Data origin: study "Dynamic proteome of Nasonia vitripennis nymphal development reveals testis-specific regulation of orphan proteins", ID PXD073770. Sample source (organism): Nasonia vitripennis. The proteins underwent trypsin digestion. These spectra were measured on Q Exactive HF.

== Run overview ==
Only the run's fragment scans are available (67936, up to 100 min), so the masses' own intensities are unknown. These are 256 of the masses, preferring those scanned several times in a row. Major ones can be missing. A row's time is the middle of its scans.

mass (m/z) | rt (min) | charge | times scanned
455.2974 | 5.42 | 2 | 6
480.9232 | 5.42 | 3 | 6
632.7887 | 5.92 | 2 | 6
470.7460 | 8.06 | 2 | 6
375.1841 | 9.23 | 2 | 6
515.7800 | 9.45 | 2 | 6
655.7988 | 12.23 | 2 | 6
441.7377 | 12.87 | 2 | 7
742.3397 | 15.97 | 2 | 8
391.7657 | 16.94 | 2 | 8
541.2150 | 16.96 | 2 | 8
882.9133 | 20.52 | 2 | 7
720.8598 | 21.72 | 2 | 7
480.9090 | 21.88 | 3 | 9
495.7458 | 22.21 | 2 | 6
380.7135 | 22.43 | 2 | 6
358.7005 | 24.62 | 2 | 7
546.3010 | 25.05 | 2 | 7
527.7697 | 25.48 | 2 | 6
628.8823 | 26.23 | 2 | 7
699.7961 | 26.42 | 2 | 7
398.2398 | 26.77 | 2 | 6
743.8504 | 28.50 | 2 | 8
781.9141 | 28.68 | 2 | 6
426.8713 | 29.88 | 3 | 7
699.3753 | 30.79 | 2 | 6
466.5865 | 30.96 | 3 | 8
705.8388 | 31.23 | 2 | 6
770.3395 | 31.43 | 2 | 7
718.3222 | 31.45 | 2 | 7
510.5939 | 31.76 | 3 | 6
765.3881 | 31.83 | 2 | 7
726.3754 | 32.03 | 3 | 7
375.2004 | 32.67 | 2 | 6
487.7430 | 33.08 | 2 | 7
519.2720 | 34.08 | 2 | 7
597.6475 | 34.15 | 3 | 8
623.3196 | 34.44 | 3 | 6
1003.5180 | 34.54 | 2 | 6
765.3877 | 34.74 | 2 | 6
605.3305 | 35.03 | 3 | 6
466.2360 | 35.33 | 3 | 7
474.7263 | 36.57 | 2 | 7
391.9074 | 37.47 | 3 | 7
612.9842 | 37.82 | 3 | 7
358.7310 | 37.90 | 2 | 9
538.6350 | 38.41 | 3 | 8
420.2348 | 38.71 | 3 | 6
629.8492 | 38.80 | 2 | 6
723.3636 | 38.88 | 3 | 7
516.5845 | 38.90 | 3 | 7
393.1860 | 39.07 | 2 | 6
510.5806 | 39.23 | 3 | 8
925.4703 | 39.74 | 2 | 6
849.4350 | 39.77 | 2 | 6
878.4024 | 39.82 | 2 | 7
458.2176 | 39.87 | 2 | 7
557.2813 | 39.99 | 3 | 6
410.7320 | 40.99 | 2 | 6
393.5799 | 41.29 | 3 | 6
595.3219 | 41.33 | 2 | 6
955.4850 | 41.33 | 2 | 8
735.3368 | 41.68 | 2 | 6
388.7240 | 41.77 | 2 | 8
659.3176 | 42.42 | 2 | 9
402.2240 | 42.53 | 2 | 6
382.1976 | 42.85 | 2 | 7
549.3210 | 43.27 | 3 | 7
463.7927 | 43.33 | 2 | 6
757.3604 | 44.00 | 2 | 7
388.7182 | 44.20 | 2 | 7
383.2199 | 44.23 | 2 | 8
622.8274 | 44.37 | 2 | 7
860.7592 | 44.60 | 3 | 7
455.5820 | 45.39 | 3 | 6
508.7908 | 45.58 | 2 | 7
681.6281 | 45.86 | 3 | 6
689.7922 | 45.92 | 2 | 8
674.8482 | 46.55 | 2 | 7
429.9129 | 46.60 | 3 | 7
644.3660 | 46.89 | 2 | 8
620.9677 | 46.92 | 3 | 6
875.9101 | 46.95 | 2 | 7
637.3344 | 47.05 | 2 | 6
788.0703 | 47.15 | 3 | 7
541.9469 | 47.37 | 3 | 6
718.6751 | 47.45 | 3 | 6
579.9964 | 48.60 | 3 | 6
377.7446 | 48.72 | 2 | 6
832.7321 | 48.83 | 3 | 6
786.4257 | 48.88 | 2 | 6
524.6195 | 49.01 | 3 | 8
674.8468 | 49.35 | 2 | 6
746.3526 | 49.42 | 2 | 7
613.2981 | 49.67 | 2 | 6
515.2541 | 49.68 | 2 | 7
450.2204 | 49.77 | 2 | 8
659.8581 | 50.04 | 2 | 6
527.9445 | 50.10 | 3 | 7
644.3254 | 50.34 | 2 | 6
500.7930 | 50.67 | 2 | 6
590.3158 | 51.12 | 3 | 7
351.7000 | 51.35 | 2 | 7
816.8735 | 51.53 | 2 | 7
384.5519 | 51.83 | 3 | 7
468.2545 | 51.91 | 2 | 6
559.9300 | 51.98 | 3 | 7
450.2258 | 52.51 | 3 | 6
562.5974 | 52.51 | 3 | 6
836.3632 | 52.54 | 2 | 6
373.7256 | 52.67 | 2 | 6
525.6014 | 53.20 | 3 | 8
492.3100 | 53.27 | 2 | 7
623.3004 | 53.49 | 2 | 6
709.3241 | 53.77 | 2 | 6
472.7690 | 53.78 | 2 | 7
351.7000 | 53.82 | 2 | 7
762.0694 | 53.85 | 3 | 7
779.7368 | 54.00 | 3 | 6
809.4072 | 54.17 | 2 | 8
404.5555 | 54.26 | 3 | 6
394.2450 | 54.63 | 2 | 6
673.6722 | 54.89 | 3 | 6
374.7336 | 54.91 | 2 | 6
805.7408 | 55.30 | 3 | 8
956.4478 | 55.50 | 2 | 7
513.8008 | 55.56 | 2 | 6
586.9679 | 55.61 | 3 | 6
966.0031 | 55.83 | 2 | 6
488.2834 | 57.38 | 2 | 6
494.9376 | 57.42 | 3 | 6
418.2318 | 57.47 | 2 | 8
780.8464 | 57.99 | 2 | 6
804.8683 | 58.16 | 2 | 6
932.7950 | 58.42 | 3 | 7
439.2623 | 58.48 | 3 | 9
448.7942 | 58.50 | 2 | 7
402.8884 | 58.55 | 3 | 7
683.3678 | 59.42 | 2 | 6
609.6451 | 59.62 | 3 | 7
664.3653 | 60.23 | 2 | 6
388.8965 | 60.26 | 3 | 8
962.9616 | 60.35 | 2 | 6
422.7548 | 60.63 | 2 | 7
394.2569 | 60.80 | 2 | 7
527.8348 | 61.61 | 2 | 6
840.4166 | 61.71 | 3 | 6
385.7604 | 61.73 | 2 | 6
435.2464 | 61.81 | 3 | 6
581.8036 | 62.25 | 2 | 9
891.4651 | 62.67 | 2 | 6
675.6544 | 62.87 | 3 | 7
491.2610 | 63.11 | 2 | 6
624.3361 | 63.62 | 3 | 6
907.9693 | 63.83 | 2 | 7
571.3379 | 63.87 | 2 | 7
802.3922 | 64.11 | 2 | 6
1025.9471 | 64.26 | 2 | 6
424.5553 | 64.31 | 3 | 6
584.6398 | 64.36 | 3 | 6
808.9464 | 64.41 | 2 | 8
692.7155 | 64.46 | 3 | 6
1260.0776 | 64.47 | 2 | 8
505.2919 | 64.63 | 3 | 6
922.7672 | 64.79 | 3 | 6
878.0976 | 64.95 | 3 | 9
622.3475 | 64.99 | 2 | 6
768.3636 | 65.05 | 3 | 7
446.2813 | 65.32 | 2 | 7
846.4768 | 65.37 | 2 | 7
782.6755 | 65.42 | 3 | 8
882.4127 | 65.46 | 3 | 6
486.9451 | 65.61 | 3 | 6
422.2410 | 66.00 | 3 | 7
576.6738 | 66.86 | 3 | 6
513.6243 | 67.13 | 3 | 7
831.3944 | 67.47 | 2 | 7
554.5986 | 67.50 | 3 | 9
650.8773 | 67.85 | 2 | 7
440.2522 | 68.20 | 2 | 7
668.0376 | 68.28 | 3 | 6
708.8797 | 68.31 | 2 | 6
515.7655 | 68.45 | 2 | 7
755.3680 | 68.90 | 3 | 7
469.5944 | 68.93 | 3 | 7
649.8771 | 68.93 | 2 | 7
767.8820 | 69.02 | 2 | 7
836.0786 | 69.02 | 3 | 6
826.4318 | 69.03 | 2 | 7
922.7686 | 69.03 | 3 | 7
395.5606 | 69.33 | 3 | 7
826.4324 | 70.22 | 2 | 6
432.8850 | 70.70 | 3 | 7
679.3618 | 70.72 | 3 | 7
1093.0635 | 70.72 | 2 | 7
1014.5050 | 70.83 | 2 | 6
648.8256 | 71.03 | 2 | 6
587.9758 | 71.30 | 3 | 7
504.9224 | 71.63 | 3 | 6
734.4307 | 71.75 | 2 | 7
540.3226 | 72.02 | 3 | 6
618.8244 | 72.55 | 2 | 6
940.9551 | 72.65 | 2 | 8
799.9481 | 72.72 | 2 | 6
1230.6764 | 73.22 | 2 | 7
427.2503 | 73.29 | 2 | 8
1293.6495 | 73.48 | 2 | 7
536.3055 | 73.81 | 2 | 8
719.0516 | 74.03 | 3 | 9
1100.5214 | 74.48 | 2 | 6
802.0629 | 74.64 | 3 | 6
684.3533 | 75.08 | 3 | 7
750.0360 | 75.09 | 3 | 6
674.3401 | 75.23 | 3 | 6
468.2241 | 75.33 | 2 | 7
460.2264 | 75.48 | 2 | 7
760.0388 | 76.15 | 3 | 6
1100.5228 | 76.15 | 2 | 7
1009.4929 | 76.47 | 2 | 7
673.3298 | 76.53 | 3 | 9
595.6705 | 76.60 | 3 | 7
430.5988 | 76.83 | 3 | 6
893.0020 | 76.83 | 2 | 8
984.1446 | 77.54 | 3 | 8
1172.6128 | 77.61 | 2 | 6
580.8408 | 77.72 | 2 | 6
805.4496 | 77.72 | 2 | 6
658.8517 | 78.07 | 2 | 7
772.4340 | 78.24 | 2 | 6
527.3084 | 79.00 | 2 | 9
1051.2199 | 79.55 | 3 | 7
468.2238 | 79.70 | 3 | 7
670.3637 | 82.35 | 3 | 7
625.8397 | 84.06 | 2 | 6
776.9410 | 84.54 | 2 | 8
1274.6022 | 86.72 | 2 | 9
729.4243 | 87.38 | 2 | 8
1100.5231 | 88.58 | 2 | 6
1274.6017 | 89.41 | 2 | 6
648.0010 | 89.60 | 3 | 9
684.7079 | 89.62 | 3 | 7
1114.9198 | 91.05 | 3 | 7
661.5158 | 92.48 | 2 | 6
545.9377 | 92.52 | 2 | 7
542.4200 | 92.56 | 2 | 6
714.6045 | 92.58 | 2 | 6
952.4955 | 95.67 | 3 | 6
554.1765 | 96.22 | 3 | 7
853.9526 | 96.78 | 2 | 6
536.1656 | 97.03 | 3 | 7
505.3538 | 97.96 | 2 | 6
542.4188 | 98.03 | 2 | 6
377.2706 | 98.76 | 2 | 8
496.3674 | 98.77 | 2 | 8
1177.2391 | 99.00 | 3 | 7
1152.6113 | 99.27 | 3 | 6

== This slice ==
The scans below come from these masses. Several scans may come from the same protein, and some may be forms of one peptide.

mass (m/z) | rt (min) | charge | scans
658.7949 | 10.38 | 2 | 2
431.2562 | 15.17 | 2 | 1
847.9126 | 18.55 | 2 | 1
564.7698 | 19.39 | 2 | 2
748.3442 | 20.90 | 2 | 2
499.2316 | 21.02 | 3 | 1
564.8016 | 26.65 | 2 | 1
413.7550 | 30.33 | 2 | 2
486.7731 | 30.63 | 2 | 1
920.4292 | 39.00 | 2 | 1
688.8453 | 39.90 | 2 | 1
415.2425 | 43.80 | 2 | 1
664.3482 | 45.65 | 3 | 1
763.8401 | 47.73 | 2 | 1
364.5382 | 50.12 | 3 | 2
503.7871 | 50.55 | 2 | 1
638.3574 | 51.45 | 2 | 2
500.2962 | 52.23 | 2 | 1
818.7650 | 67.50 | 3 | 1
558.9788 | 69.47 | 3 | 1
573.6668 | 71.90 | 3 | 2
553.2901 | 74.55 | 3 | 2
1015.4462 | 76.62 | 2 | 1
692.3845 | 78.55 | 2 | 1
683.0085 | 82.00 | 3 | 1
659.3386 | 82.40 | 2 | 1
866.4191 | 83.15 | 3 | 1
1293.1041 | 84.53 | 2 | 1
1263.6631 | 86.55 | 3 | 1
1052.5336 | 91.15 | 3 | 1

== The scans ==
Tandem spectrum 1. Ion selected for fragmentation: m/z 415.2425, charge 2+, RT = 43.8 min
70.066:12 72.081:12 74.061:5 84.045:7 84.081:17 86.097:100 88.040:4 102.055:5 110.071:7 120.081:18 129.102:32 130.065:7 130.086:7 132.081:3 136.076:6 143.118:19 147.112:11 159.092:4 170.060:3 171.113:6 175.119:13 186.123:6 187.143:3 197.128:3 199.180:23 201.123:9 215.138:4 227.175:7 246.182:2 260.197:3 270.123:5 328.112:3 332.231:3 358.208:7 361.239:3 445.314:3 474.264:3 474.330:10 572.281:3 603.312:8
Ion assignments: y1 +R at 175.12 | y4 +LAD at 474.26 | y5 +E at 603.31 | b2 +LL at 227.18 | a2 at 199.18 | imm. E-H2O at 84.05 | imm. L/I at 86.10 | imm. D at 88.04 | imm. E at 102.06
Best candidate: LLELADR
Confidence: 80%
Other possibilities: anything else 20%

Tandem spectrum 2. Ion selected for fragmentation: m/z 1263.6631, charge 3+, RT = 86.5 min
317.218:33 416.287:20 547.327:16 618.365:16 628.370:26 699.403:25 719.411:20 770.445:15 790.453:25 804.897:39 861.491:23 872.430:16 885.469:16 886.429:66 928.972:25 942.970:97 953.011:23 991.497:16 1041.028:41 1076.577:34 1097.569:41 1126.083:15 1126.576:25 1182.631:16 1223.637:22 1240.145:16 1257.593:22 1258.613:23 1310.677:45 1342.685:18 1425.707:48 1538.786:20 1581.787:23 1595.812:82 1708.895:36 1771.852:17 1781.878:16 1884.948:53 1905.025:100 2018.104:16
Ion assignments: y3 +LGK at 317.22 | y4 +V at 416.29 | y5 +M at 547.33 | y6 +A at 618.37 | y7 +T at 719.41 | y8 +A at 790.45 | y9 +A at 861.49 | y11 +SQ at 1076.58 | y12 +F at 1223.64 | y13 +S at 1310.68 | y14 +D at 1425.71 | y15 +L at 1538.79 | y16 +G at 1595.81 | y17 +L at 1708.90 | y19 +PV at 1905.03 | y19 2+ at 953.01 | y20 +L at 2018.10 | b6 at 628.37 | b7 +A at 699.40 | b8 +A at 770.45 | b9 +D at 885.47 | b13 at 1342.69 | b15 2+ +HE at 804.90 | b16 +Y at 1771.85 | b16 2+ at 886.43 | b17 +L at 1884.95 | b17 2+ at 942.97 | b18 2+ +P at 991.50 | b19 2+ +V at 1041.03 | b20 2+ +L at 1097.57 | b21 2+ +G at 1126.08 | b22 2+ +L at 1182.63 | b23 2+ +D at 1240.15 | b21 2+ isotope at 1126.58
Best candidate: KVESALAADETLNHEYLPVLGLDSFSQAATAMVLGK
Confidence: 90%

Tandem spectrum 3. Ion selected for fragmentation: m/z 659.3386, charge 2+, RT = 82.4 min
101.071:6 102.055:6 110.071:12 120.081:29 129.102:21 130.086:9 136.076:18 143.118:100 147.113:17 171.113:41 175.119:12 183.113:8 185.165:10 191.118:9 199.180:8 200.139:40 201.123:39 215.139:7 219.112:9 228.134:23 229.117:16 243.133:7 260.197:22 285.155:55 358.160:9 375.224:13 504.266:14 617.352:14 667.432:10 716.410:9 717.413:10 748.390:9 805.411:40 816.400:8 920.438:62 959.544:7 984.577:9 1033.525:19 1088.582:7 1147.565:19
Ion assignments: y1 +K at 147.11 | y2 +L at 260.20 | y3 +D at 375.22 | y4 +E at 504.27 | y5 +L at 617.35 | y6 +M at 748.39 | y7 +G at 805.41 | y8 +D at 920.44 | y9 +L at 1033.53 | y10 +N at 1147.57 | b2 +GI at 171.11 | b3 +N at 285.16 | y1-H2O at 129.10 | y1-NH3 at 130.09 | a2 at 143.12 | int(IN-CO) at 200.14 | int(LD-CO) at 201.12 | int(LE-CO) at 215.14 | int(IN) at 228.13 | int(LD) at 229.12 | int(LE) at 243.13 | int(LED) at 358.16 | imm. E at 102.06
Best candidate: GINLDGMLEDLK
Confidence: 99%

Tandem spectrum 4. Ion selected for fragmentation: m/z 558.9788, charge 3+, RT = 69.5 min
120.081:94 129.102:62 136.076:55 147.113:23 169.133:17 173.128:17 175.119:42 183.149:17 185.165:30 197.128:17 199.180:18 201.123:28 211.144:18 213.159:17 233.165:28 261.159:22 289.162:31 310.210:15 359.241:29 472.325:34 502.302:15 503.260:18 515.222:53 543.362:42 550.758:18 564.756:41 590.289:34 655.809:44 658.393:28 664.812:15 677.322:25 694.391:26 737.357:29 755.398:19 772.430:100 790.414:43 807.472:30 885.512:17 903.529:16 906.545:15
Ion assignments: y1 +R at 175.12 | y3 +AI at 359.24 | y4 +L at 472.33 | y5 +A at 543.36 | y6 +D at 658.39 | y7 +N at 772.43 | y8 +L at 885.51 | b6 at 677.32 | b7 +L at 790.41 | y7-NH3 at 755.40 | imm. Y at 136.08
Best candidate: YKEAANLLNDALAIR
Confidence: 98%

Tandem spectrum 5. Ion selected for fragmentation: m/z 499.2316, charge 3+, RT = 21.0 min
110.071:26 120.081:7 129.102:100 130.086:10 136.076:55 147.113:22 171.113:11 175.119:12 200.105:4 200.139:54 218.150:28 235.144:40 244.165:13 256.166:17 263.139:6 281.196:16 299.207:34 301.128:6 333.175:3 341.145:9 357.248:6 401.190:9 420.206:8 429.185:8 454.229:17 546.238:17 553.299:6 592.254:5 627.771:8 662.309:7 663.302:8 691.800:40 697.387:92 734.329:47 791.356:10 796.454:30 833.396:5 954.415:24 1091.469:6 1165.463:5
Ion assignments: y1 +K at 147.11 | y2 +A at 218.15 | y3 +D at 333.18 | y4 +S at 420.21 | y6 +NQ at 662.31 | y7 +E at 791.36 | y8 +Y at 954.42 | y9 +H at 1091.47 | y9 2+ at 546.24 | y10 2+ +Y at 627.77 | y12 2+ +GA at 691.80 | b2 +LG at 171.11 | y1-H2O at 129.10 | y1-NH3 at 130.09 | y2-H2O at 200.14 | int(GAYH) at 429.19 | imm. H at 110.07 | imm. Y at 136.08
Best candidate: LGAYHYENQSDAK
Confidence: 99%

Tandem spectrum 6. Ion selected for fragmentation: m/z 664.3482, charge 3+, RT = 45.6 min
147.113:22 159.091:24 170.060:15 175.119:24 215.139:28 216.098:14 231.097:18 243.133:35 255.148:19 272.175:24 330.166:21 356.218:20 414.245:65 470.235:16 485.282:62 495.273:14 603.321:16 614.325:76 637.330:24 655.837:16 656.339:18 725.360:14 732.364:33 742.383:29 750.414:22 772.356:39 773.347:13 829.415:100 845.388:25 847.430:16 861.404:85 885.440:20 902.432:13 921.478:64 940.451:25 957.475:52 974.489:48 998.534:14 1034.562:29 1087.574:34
Ion assignments: y1 +R at 175.12 | y4 +PAA at 414.25 | y5 +A at 485.28 | y6 +E at 614.33 | y7 +Q at 742.38 | y8 +S at 829.42 | y9 +Q at 957.48 | b6 at 637.33 | b7 +L at 750.41 | b9 +NG at 921.48 | b10 +L at 1034.56 | y7-NH3 at 725.36 | y9-NH3 at 940.45 | y9-H2O 2+ at 470.24 | b8-NH3 at 847.43 | int(QS) at 216.10
Best candidate: VEHTGLLNGLQSQEAPAAR
Confidence: 99%

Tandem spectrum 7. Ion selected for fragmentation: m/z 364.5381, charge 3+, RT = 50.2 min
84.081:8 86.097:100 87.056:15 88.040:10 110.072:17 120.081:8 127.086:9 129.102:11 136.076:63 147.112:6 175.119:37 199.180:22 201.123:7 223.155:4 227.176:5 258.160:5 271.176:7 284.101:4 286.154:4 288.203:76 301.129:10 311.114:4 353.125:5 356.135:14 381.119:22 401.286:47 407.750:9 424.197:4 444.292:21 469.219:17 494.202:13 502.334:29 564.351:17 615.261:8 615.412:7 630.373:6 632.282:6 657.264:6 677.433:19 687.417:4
Ion assignments: y1 +R at 175.12 | y2 +L at 288.20 | y3 +L at 401.29 | y4 +Y at 564.35 | y5 +I at 677.43 | y6 2+ +H at 407.75 | y2-NH3 at 271.18 | a1 at 87.06 | int(LL-CO) at 199.18 | int(LL) at 227.18 | int(YH) at 301.13 | imm. L/I at 86.10 | imm. H at 110.07 | imm. Y at 136.08
Best candidate: NYHIYLLR
Confidence: 99%

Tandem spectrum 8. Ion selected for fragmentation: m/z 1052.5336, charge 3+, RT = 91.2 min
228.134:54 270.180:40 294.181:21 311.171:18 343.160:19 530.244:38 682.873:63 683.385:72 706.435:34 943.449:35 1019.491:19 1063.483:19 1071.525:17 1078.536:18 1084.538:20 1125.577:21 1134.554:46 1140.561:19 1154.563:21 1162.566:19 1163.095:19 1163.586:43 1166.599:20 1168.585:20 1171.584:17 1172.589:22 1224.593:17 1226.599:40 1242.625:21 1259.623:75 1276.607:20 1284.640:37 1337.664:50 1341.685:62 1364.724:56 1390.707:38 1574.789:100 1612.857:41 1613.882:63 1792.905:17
Ion assignments: y9 at 1084.54 | y10 +S at 1171.58 | y11 +A at 1242.63 | y20 2+ at 1078.54 | y22 2+ +GL at 1163.59 | y24 2+ +EL at 1284.64 | b2 +NI at 228.13 | b3 +D at 343.16 | y10-NH3 at 1154.56 | y11-H2O at 1224.59 | y12-H2O at 1337.66 | y10 isotope at 1172.59
Best candidate: NIDMIELGLGEAQ(deam)VMLALASHLQMVEAEK with an M+1 precursor
Confidence: 90%

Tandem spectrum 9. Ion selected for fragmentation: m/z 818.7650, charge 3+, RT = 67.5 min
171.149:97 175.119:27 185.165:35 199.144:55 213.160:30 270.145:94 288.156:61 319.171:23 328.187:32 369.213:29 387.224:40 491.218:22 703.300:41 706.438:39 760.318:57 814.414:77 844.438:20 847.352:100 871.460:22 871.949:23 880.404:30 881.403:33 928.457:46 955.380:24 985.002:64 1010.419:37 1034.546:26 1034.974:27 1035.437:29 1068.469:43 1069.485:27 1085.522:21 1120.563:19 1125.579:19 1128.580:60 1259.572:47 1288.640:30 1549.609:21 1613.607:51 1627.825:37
Ion assignments: y1 +R at 175.12 | y8 at 1125.58 | y9 +Y at 1288.64 | y12 +PEL at 1627.83 | y12 2+ at 814.41 | y14 2+ +NN at 928.46 | y15 2+ +L at 985.00 | y18 2+ +STV at 1128.58 | b2 +VV at 199.14 | b4 +ST at 387.22 | b4-H2O at 369.21 | a2 at 171.15 | int(VST-H2O) at 270.15 | int(VST) at 288.16
Best candidate: VVSTVLNNPELYEQWKEHIR
Confidence: 90%

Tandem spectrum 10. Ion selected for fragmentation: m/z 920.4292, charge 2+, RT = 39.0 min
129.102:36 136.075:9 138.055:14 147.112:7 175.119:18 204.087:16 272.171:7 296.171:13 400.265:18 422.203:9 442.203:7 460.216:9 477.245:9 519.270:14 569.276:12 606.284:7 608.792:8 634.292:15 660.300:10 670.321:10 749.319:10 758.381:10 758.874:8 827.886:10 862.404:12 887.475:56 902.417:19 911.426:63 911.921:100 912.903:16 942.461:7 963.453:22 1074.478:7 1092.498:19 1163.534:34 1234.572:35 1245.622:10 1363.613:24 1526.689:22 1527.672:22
Ion assignments: y1 +R at 175.12 | y4 +C(cam)AI at 519.27 | y5 +D at 634.29 | y6 +D at 749.32 | y7 +L at 862.40 | y8 +T at 963.45 | y9 +E at 1092.50 | y10 +A at 1163.53 | y11 +A at 1234.57 | y12 +E at 1363.61 | y13 +Y at 1526.69 | y14 2+ +K at 827.89 | b4 at 477.25 | b5 +E at 606.28 | y9-H2O at 1074.48 | b3-H2O at 296.17 | b4-NH3 at 460.22 | b6-NH3 at 660.30 | parent-H2O 2+ at 911.43 | parent-NH3 2+ at 911.92 | imm. Y at 136.08
Best candidate: QGKYEAAETLDDC(cam)AIR
Confidence: 99%

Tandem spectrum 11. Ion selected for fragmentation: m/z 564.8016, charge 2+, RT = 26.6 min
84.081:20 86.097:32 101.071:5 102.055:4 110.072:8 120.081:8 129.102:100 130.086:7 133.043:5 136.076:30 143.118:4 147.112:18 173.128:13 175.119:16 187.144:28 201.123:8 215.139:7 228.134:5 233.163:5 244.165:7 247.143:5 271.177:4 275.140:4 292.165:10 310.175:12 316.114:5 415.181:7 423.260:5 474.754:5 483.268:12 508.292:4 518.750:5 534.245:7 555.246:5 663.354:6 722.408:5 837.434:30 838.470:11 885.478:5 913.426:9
Ion assignments: y1 +K at 147.11 | y2 +Y at 310.18 | y3 +L at 423.26 | y6 +AEV at 722.41 | y7 +D at 837.43 | y8 2+ +K at 483.27 | b2 +YK at 292.17 | y1-H2O at 129.10 | y1-NH3 at 130.09 | y8-NH3 2+ at 474.75 | b2-NH3 at 275.14 | int(DAE) at 316.11 | int(DAEV) at 415.18 | imm. K-NH3 at 84.08 | imm. L/I at 86.10 | imm. E at 102.06 | imm. Y at 136.08
Best candidate: YKDAEVLYK
Confidence: 99%

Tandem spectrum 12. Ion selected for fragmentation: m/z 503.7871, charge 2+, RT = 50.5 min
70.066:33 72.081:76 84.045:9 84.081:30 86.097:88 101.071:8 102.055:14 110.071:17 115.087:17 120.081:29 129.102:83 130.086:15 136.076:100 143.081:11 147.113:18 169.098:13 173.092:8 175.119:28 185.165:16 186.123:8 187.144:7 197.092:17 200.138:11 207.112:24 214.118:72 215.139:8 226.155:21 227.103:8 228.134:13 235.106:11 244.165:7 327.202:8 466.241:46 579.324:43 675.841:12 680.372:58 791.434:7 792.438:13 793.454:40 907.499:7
Ion assignments: y1 +R at 175.12 | y4 +GAY at 466.24 | y5 +I at 579.32 | y6 +T at 680.37 | y7 +L at 793.45 | y8 +N at 907.50 | b2 +VN at 214.12 | b3 +L at 327.20 | b2-NH3 at 197.09 | a2 at 186.12 | int(LT-CO) at 187.14 | int(NL-CO) at 200.14 | int(AY-CO) at 207.11 | int(LT) at 215.14 | int(NL) at 228.13 | int(AY) at 235.11 | imm. V at 72.08 | imm. L/I at 86.10 | imm. Y at 136.08
Best candidate: VNLTIGAYR
Confidence: 99%

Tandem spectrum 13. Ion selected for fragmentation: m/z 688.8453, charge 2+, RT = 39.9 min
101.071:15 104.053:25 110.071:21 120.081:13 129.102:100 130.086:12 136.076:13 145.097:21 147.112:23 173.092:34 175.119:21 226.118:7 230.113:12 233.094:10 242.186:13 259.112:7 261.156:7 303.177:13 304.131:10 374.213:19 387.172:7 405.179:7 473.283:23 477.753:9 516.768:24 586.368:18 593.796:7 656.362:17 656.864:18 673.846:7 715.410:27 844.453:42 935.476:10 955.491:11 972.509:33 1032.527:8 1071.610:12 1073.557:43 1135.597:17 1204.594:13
Ion assignments: y1 +R at 175.12 | y3 +GA at 303.18 | y4 +A at 374.21 | y5 +V at 473.28 | y6 +I at 586.37 | y7 +E at 715.41 | y8 +E at 844.45 | y9 +Q at 972.51 | y10 +T at 1073.56 | y11 +M at 1204.59 | b2 +TA at 173.09 | b3 +M at 304.13 | b4 +T at 405.18 | y9-NH3 at 955.49 | y9-H2O 2+ at 477.75 | y11-H2O 2+ at 593.80 | b4-H2O at 387.17 | a2 at 145.10 | int(TQ) at 230.11 | int(MT) at 233.09 | imm. Q at 101.07 | imm. M at 104.05
Best candidate: TAMTQEEIVAGAR
Confidence: 99%

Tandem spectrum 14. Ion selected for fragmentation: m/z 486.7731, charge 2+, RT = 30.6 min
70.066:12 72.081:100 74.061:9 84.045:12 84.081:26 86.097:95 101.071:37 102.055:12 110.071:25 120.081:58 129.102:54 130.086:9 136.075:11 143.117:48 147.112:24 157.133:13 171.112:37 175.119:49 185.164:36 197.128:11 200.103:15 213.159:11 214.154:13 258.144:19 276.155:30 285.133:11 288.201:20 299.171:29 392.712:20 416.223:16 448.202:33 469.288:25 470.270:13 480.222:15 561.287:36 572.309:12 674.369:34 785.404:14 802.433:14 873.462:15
Ion assignments: y1 +K at 147.11 | y2 +E at 276.16 | y4 +GD at 448.20 | y5 +L at 561.29 | y6 +I at 674.37 | y7 +Q at 802.43 | y8 +A at 873.46 | b2 +VA at 171.11 | b3 +Q at 299.17 | y1-H2O at 129.10 | y1-NH3 at 130.09 | y2-H2O at 258.14 | y7-NH3 at 785.40 | y7-H2O 2+ at 392.71 | a2 at 143.12 | int(AQ) at 200.10 | imm. V at 72.08 | imm. E-H2O at 84.05 | imm. K-NH3 at 84.08 | imm. L/I at 86.10 | imm. Q at 101.07 | imm. E at 102.06
Best candidate: VAQILGDEK
Confidence: 99%

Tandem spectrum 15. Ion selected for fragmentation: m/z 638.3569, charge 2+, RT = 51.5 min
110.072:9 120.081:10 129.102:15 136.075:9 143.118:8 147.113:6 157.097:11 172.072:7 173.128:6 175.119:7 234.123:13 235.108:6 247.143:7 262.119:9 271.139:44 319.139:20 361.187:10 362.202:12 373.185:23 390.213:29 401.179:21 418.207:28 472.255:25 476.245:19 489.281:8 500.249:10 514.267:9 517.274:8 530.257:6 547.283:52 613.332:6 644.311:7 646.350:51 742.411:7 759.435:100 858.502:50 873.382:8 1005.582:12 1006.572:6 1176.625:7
Ion assignments: y1 +K at 147.11 | y3 +NT at 362.20 | y4 +N at 476.25 | y5 +A at 547.28 | y6 +V at 646.35 | y7 +L at 759.44 | y8 +V at 858.50 | y11 +GNF at 1176.63 | b2 +VG at 157.10 | b3 +N at 271.14 | b4 +F at 418.21 | b5 +V at 517.27 | y5-NH3 at 530.26 | y7-NH3 at 742.41 | b4-NH3 at 401.18 | b5-NH3 at 500.25 | b6-NH3 at 613.33 | a2 at 129.10 | a4 at 390.21 | a5 at 489.28 | int(GN) at 172.07 | int(NF-CO) at 234.12 | int(FV) at 247.14 | int(NF) at 262.12 | int(GNF) at 319.14 | int(NFV) at 361.19 | imm. F at 120.08
Best candidate: VGNFVLVANNTK
Confidence: 99%

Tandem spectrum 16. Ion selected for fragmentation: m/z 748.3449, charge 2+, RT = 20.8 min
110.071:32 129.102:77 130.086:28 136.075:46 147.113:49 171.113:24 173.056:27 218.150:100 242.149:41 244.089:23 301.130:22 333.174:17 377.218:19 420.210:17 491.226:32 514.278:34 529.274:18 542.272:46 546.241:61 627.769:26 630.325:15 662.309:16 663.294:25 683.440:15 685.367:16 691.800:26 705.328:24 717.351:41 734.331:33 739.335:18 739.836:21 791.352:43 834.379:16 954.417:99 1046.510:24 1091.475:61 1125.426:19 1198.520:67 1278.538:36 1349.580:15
The same neutral mass as scan 5, in a different charge state and at about the same time. The peaks in common include that scan's y4, y6, y7, y8, y9, y9 2+, y10 2+ and y12 2+.
Ion assignments: y1 +K at 147.11 | y2 +A at 218.15 | y3 +D at 333.17 | y4 +S at 420.21 | y6 +NQ at 662.31 | y7 +E at 791.35 | y8 +Y at 954.42 | y9 +H at 1091.48 | y9 2+ at 546.24 | y10 2+ +Y at 627.77 | y11 2+ +A at 663.29 | y12 2+ +G at 691.80 | b2 +LG at 171.11 | b3 +A at 242.15 | b5 +YH at 542.27 | b6 +Y at 705.33 | b7 +E at 834.38 | b11 at 1278.54 | b12 +A at 1349.58 | y1-H2O at 129.10 | y1-NH3 at 130.09 | a5 at 514.28 | parent-H2O 2+ at 739.34 | parent-NH3 2+ at 739.84 | int(YH) at 301.13 | imm. H at 110.07 | imm. Y at 136.08
Best candidate: LGAYHYENQSDAK
Confidence: 99%

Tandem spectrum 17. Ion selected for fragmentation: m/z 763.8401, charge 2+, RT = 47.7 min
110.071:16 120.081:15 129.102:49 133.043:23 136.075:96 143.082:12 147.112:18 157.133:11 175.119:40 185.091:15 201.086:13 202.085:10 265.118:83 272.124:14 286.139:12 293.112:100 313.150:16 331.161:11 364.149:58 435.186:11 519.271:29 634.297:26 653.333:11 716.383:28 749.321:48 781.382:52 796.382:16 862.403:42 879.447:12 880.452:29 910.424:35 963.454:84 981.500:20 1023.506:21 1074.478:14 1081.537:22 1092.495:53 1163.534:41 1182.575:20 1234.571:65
Compared with scan 10, this peptide measures about 313.18 Da lighter. Shared peaks include scan 10's y4, y5, y6, y7, y8, y9, y10 and y11. Shifted by that mass: scan 10's b5 to 293.11 (b2 here).
Ion assignments: y1 +R at 175.12 | y4 +C(cam)AI at 519.27 | y5 +D at 634.30 | y6 +D at 749.32 | y7 +L at 862.40 | y8 +T at 963.45 | y9 +E at 1092.50 | y10 +A at 1163.53 | y11 +A at 1234.57 | b2 +YE at 293.11 | b3 +A at 364.15 | b4 +A at 435.19 | y9-H2O at 1074.48 | a2 at 265.12 | int(AA) at 143.08 | int(EA) at 201.09 | int(EAA) at 272.12 | imm. C(cam) at 133.04 | imm. Y at 136.08
Best candidate: YEAAETLDDC(cam)AIR
Confidence: 99%
Apparently also in the isolation window: TTQITTYPEEITK (2+, m/z 762.89): y1 at 147.11 | b3 at 331.16 | y6 at 716.38 | y7 at 879.45 | y9 at 1081.54

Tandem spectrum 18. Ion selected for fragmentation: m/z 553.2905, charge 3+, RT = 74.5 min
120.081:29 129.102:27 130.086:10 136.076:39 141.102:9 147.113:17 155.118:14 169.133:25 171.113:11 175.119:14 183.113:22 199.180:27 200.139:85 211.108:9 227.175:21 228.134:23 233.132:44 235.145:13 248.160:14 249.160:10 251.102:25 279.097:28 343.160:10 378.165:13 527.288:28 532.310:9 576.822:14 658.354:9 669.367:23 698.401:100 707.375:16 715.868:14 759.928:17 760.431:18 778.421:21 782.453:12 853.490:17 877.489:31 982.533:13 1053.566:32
Ion assignments: y1 +K at 147.11 | y2 +T at 248.16 | y5 +NAV at 532.31 | y6 +H at 669.37 | y7 +I at 782.45 | y8 +A at 853.49 | y9 +E at 982.53 | y10 +A at 1053.57 | y10 2+ at 527.29 | y11 2+ +V at 576.82 | y12 2+ +Y at 658.35 | y13 2+ +D at 715.87 | b2 +NL at 228.13 | b3 +D at 343.16 | y1-H2O at 129.10 | y1-NH3 at 130.09 | b2-NH3 at 211.11 | a2 at 200.14 | int(VA) at 171.11 | int(DY-CO) at 251.10 | int(DY) at 279.10 | int(DYV) at 378.17 | imm. Y at 136.08
Best candidate: NLDYVAEAIHNAVTK
Confidence: 99%

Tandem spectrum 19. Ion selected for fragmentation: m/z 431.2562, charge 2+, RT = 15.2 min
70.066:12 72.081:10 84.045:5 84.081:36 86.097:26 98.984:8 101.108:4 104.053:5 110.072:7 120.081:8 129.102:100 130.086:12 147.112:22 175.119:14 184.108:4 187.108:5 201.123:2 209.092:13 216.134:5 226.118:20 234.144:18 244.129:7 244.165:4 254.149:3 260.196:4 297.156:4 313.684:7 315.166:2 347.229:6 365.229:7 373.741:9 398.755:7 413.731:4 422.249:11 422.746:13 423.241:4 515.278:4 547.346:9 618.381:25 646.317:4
Ion assignments: y1 +K at 147.11 | y2 +S at 234.14 | y3 +I at 347.23 | y5 +SI at 547.35 | y6 +A at 618.38 | y7 2+ +K at 373.74 | b2 +DK at 244.13 | b3 +A at 315.17 | b5 +SI at 515.28 | y1-H2O at 129.10 | y1-NH3 at 130.09 | y7-NH3 2+ at 365.23 | b2-H2O at 226.12 | b3-H2O at 297.16 | a2 at 216.13 | parent-H2O 2+ at 422.25 | parent-NH3 2+ at 422.75 | int(SI) at 201.12 | imm. K-NH3 at 84.08 | imm. L/I at 86.10 | imm. K at 101.11
Best candidate: DKASIISK
Confidence: 99%

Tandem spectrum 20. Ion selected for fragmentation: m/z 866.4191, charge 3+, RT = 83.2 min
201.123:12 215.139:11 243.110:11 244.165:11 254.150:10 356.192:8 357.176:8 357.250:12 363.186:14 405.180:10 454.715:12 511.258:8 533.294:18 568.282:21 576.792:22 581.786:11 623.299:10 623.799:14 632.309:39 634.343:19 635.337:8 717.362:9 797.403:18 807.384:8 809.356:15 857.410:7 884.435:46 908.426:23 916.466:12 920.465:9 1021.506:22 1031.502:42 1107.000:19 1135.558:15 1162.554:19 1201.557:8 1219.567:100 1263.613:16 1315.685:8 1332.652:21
Ion assignments: y3 +SEK at 363.19 | y5 +GL at 533.29 | y6 +T at 634.34 | y7 +Y at 797.40 | y8 +S at 884.44 | y9 +F at 1031.50 | y10 +M at 1162.55 | y11 +G at 1219.57 | y12 +I at 1332.65 | b4 at 357.18 | b7 +WEH at 809.36 | b7 2+ at 405.18 | b8 +V at 908.43 | b8 2+ at 454.72 | b9 +I at 1021.51 | b9 2+ at 511.26 | b10 +N at 1135.56 | b10 2+ at 568.28 | b11 +Q at 1263.61 | b11 2+ at 632.31 | b13 2+ +IG at 717.36 | y11-H2O at 1201.56 | b11-H2O 2+ at 623.30 | b11-NH3 2+ at 623.80 | int(LS) at 201.12 | int(NQ) at 243.11 | int(INQ) at 356.19
Best candidate: TPGTWEHVINQIGMFSYTGLSEK with an M+2 precursor
Confidence: 99%

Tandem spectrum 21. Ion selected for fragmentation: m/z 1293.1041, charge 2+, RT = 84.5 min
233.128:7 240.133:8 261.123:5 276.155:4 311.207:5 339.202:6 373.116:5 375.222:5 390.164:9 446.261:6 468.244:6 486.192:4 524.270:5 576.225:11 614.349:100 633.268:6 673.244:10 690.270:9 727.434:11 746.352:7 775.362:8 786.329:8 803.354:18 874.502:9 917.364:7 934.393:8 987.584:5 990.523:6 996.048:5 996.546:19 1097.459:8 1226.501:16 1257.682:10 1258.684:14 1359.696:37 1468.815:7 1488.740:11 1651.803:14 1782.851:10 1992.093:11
Ion assignments: none
Best candidate: none found

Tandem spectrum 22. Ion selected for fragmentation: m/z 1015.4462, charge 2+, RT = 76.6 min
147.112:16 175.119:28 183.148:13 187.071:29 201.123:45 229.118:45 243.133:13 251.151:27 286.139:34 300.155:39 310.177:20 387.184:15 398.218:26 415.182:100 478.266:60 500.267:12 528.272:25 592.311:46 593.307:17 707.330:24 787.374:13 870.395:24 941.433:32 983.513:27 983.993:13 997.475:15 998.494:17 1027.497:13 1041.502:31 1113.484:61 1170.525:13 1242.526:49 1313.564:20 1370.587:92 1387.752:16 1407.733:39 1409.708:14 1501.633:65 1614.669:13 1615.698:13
Ion assignments: none
Best candidate: no confident match

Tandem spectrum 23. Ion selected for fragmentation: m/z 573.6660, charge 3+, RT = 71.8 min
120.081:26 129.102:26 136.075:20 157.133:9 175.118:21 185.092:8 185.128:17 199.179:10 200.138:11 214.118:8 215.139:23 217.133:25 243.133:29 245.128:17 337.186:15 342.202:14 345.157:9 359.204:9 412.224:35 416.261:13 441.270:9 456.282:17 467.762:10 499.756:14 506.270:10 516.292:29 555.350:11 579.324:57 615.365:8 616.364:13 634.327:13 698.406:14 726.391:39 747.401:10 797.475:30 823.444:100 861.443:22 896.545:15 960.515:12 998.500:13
Ion assignments: y1 +R at 175.12 | y3 +IQ at 416.26 | y4 +Y at 579.32 | y5 +F at 726.39 | y6 +P at 823.44 | y6 2+ at 412.22 | b2 +LE at 243.13 | b3 +V at 342.20 | b4 +V at 441.27 | b6 +KE at 698.41 | b7 +V at 797.48 | b8 +V at 896.55 | a2 at 215.14 | int(PF-CO) at 217.13 | int(PF) at 245.13 | int(EVVK) at 456.28 | imm. F at 120.08 | imm. Y at 136.08
Best candidate: LEVVKEVVPFYIQR
Confidence: 99%

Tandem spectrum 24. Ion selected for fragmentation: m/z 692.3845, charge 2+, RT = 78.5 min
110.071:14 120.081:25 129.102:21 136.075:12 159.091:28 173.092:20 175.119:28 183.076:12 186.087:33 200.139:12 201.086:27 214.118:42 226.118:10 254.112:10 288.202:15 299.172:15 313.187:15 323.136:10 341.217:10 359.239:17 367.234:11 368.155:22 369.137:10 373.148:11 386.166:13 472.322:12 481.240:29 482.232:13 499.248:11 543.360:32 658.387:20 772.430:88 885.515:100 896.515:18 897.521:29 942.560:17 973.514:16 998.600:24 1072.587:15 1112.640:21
Compared with scan 4, this peptide measures about 291.16 Da lighter. The peaks in common include scan 4's y1, y3, y4, y5, y6, y7 and y8. Shifted by that mass: scan 4's b6 to 386.17 (b4 here), b7 to 499.25 (b5 here).
Ion assignments: y1 +R at 175.12 | y2 +I at 288.20 | y3 +A at 359.24 | y4 +L at 472.32 | y5 +A at 543.36 | y6 +D at 658.39 | y7 +N at 772.43 | y8 +L at 885.52 | y9 +L at 998.60 | y10 +N at 1112.64 | b2 +EA at 201.09 | b4 +AN at 386.17 | b5 +L at 499.25 | b2-H2O at 183.08 | b3-H2O at 254.11 | b4-H2O at 368.16 | b4-NH3 at 369.14 | b5-H2O at 481.24 | a2 at 173.09 | int(AN) at 186.09 | int(ANL) at 299.17 | int(NLL) at 341.22
Best candidate: EAANLLNDALAIR
Confidence: 99%

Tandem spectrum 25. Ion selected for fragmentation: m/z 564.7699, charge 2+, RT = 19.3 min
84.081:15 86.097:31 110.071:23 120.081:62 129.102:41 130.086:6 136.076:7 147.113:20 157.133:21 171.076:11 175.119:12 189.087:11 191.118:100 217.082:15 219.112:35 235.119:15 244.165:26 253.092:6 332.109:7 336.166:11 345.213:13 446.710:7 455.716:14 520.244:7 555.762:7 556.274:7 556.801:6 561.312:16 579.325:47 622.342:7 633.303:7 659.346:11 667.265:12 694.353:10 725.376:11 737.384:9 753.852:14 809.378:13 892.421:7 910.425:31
Ion assignments: y1 +K at 147.11 | y2 +P at 244.17 | y3 +T at 345.21 | y5 +PH at 579.33 | y6 +D at 694.35 | y7 +D at 809.38 | y8 +T at 910.43 | y8 2+ at 455.72 | b2 +AF at 219.11 | y1-H2O at 129.10 | y1-NH3 at 130.09 | y5-H2O at 561.31 | y8-H2O at 892.42 | y8-H2O 2+ at 446.71 | y9-H2O 2+ at 520.24 | a2 at 191.12 | parent-H2O 2+ at 555.76 | int(TD-CO) at 189.09 | int(TD) at 217.08 | int(PH) at 235.12 | int(TDD) at 332.11 | int(PHT) at 336.17 | imm. K-NH3 at 84.08 | imm. H at 110.07 | imm. F at 120.08
Best candidate: AFTDDPHTPK
Confidence: 99%

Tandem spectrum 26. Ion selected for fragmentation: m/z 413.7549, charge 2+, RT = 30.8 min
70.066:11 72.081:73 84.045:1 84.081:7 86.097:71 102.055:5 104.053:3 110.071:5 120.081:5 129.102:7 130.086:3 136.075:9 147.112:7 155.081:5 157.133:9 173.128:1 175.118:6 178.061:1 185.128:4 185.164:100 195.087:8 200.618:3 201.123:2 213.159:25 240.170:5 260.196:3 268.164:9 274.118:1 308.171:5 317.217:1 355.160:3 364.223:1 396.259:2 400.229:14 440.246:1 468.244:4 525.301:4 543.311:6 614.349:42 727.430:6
Ion assignments: y1 +K at 147.11 | y2 +I at 260.20 | y3 +G at 317.22 | y5 +EP at 543.31 | y6 +A at 614.35 | y7 +L at 727.43 | y7 2+ at 364.22 | b2 +VL at 213.16 | y1-H2O at 129.10 | y1-NH3 at 130.09 | y4-H2O at 396.26 | y5-H2O at 525.30 | a2 at 185.16 | int(PG) at 155.08 | int(LA-CO) at 157.13 | int(LA) at 185.13 | int(PGI) at 268.16 | int(AEPG) at 355.16 | imm. P at 70.07 | imm. V at 72.08 | imm. E-H2O at 84.05 | imm. K-NH3 at 84.08 | imm. L/I at 86.10 | imm. E at 102.06
Best candidate: VLAEPGIK
Confidence: 99%

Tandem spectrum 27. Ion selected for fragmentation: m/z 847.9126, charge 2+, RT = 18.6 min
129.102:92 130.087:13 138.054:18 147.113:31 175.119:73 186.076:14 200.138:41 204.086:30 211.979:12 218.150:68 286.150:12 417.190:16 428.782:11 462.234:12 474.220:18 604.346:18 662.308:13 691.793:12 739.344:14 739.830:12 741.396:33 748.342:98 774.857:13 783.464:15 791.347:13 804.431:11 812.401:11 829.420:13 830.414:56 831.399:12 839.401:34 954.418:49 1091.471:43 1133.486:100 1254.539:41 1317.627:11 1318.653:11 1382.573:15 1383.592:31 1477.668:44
Relative to scan 16, the neutral mass is about 199.14 Da heavier. The peaks in common include scan 16's y1, y2, y6, y7, y8, y9 and y12 2+. Moved by the same mass: scan 16's b5 to 741.40 (b7 here), b11 to 1477.67 (b13 here).
Ion assignments: y1 +K at 147.11 | y2 +A at 218.15 | y6 at 662.31 | y7 +E at 791.35 | y8 +Y at 954.42 | y9 +H at 1091.47 | y10 +Y at 1254.54 | y12 +GA at 1382.57 | y12 2+ at 691.79 | y13 2+ +L at 748.34 | y14 2+ +K at 812.40 | b2 +AK at 200.14 | b6 at 604.35 | b7 +H at 741.40 | b13 at 1477.67 | b13 2+ at 739.34 | b14 2+ +A at 774.86 | y1-H2O at 129.10 | y1-NH3 at 130.09 | y13-NH3 2+ at 739.83 | parent-NH3 2+ at 839.40
Best candidate: AKLGAYHYENQSDAK
Confidence: 99%

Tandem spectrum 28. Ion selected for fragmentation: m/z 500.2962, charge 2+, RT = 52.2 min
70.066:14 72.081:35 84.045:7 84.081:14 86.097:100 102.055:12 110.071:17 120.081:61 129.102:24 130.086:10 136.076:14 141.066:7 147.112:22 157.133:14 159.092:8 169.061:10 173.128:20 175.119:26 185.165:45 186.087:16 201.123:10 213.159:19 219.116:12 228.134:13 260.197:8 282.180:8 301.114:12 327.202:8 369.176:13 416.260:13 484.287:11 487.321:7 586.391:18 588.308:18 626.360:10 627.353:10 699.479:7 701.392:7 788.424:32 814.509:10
Ion assignments: y1 +K at 147.11 | y2 +L at 260.20 | y4 +QV at 487.32 | y5 +V at 586.39 | y6 +L at 699.48 | y7 +D at 814.51 | b2 +AN at 186.09 | b3 +D at 301.11 | y1-H2O at 129.10 | y1-NH3 at 130.09 | b2-NH3 at 169.06 | int(VQV) at 327.20 | imm. V at 72.08 | imm. Q-NH3 at 84.05 | imm. K-NH3 at 84.08 | imm. L/I at 86.10
Best candidate: ANDLVQVLK
Confidence: 99%
Apparently also in the isolation window: VLSIGDGIAR (2+, m/z 500.79): y1 at 175.12 | b2 at 213.16 | y4 at 416.26 | y6 at 588.31 | y7 at 701.39 | y8 at 788.42

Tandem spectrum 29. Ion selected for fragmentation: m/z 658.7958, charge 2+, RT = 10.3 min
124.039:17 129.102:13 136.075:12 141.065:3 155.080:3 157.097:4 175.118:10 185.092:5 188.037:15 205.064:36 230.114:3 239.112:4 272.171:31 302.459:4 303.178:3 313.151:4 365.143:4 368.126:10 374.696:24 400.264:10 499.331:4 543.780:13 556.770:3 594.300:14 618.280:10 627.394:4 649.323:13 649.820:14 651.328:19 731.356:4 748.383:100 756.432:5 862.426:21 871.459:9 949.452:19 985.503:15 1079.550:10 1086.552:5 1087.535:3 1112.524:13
Ion assignments: y1 +R at 175.12 | y3 +GA at 303.18 | y6 +PNH at 651.33 | y7 +P at 748.38 | y7 2+ at 374.70 | y8 +N at 862.43 | y9 +S at 949.45 | y10 +Y at 1112.52 | y10 2+ at 556.77 | b2 +GM(ox) at 205.06 | b3 +Y at 368.13 | y7-NH3 at 731.36 | b2-CH4SO at 141.07 | int(YSN) at 365.14 | imm. Y at 136.08
Best candidate: GM(ox)YSNPPNHGAR
Confidence: 99%

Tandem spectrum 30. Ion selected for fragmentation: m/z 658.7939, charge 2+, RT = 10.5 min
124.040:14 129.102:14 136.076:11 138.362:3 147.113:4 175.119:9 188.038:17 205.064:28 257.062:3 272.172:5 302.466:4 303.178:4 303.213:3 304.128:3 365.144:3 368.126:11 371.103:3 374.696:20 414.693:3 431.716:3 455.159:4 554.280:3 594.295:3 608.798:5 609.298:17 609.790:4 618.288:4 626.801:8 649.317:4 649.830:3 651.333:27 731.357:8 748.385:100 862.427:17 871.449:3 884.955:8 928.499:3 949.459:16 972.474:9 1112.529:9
Same precursor as scan 29 and at about the same time. Shared peaks include scan 29's y1, y3, y6, y7, y7 2+, y8, y9 and y10.
Ion assignments: y1 +R at 175.12 | y3 +GA at 303.18 | y5 +NH at 554.28 | y6 +P at 651.33 | y7 +P at 748.39 | y7 2+ at 374.70 | y8 +N at 862.43 | y8 2+ at 431.72 | y9 +S at 949.46 | y10 +Y at 1112.53 | b2 +GM(ox) at 205.06 | b3 +Y at 368.13 | b4 +S at 455.16 | y7-NH3 at 731.36 | b3-CH4SO at 304.13 | int(YSN) at 365.14 | imm. Y at 136.08
Best candidate: GM(ox)YSNPPNHGAR
Confidence: 99%

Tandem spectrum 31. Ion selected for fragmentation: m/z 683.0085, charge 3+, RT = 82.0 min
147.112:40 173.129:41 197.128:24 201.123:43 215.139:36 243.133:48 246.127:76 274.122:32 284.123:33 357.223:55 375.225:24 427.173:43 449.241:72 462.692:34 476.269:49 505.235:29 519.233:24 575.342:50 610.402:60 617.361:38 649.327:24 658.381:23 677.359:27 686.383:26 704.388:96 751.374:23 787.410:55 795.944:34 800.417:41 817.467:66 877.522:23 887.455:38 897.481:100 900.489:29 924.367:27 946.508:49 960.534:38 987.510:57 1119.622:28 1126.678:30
Ion assignments: none
Best candidate: unassigned

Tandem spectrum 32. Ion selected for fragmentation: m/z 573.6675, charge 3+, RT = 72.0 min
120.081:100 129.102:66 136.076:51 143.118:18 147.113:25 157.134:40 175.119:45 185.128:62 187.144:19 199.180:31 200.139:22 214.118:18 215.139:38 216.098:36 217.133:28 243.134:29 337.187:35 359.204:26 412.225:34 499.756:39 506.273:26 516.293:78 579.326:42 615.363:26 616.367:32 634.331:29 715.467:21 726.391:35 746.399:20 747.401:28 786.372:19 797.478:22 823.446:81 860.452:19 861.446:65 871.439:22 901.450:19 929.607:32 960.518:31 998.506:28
Same precursor as scan 23 and at about the same time. The peaks in common include scan 23's b2, b7, y1, y4, y5, y6 and y6 2+.
Ion assignments: y1 +R at 175.12 | y4 +YIQ at 579.33 | y5 +F at 726.39 | y6 +P at 823.45 | y6 2+ at 412.23 | b2 +LE at 243.13 | b7 at 797.48 | a2 at 215.14 | imm. F at 120.08 | imm. Y at 136.08
Best candidate: LEVVKEVVPFYIQR
Confidence: 90%

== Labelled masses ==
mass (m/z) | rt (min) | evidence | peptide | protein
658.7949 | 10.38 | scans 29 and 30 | GM(ox)YSNPPNHGAR | Aspartate aminotransferase (A0A7M7HB28)
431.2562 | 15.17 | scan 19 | DKASIISK | Kinesin light chain (A0A7M7QF64)
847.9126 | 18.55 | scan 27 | AKLGAYHYENQSDAK | glutathione transferase (A0A7M6US12)
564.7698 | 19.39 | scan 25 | AFTDDPHTPK | Aspartate aminotransferase (A0A7M7HB28)
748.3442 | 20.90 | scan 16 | LGAYHYENQSDAK | glutathione transferase (A0A7M6US12)
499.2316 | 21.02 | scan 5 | LGAYHYENQSDAK | glutathione transferase (A0A7M6US12)
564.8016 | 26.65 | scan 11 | YKDAEVLYK | Kinesin light chain (A0A7M7QF64)
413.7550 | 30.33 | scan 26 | VLAEPGIK | glutathione transferase (A0A7M6US12)
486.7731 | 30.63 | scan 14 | VAQILGDEK | Kinesin light chain (A0A7M7QF64)
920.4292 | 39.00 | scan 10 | QGKYEAAETLDDC(cam)AIR | Kinesin light chain (A0A7M7QF64)
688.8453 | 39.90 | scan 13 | TAMTQEEIVAGAR | Kinesin light chain (A0A7M7QF64)
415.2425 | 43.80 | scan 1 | LLELADR (uncertain) | RNA helicase (A0A7M7H5D4), if the peptide is right
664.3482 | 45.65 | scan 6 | VEHTGLLNGLQSQEAPAAR | Kinesin light chain (A0A7M7QF64)
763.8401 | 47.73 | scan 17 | YEAAETLDDC(cam)AIR | Kinesin light chain (A0A7M7QF64)
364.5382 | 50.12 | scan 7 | NYHIYLLR | Aspartate aminotransferase (A0A7M7HB28)
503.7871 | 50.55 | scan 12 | VNLTIGAYR | Aspartate aminotransferase (A0A7M7HB28)
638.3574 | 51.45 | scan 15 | VGNFVLVANNTK | Aspartate aminotransferase (A0A7M7HB28)
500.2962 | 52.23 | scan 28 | ANDLVQVLK | RNA helicase (A0A7M7H5D4)
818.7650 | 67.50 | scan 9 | VVSTVLNNPELYEQWKEHIR | Aspartate aminotransferase (A0A7M7HB28)
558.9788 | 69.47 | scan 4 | YKEAANLLNDALAIR | Kinesin light chain (A0A7M7QF64)
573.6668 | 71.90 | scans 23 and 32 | LEVVKEVVPFYIQR | glutathione transferase (A0A7M6US12)
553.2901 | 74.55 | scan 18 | NLDYVAEAIHNAVTK | Aspartate aminotransferase (A0A7M7HB28)
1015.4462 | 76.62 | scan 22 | unknown | -
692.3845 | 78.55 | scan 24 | EAANLLNDALAIR | Kinesin light chain (A0A7M7QF64)
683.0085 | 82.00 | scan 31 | unknown | -
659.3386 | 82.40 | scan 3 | GINLDGMLEDLK | Aspartate aminotransferase (A0A7M7HB28)
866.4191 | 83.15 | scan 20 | TPGTWEHVINQIGMFSYTGLSEK with an M+2 precursor | Aspartate aminotransferase (A0A7M7HB28)
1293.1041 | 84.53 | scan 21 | unknown | -
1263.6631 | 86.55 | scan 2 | KVESALAADETLNHEYLPVLGLDSFSQAATAMVLGK | Aspartate aminotransferase (A0A7M7HB28)
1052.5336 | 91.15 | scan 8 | NIDMIELGLGEAQ(deam)VMLALASHLQMVEAEK with an M+1 precursor | Kinesin light chain (A0A7M7QF64)

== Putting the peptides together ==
- Scans 2, 3, 7, 9, 12, 15, 18, 20, 25, 29 and 30: 10 peptides of Aspartate aminotransferase (100120655, A0A7M7HB28). These scans cover residues 22-40, 54-89, 161-172, 261-272, 287-318, 340-362, 370-377 and 390-404 of its 406 residues.
- Scans 4, 6, 8, 10, 11, 13, 14, 17, 19 and 24: 10 peptides of Kinesin light chain (A0A7M7QF64). These scans cover residues 12-24, 35-90, 261-275, 387-395, 467-482 and 500-508 of its 538 residues.
- Scans 5, 16, 23, 26, 27 and 32: 4 peptides of glutathione transferase (100115049, A0A7M6US12). These scans cover residues 100-114, 118-131 and 184-191 of its 202 residues.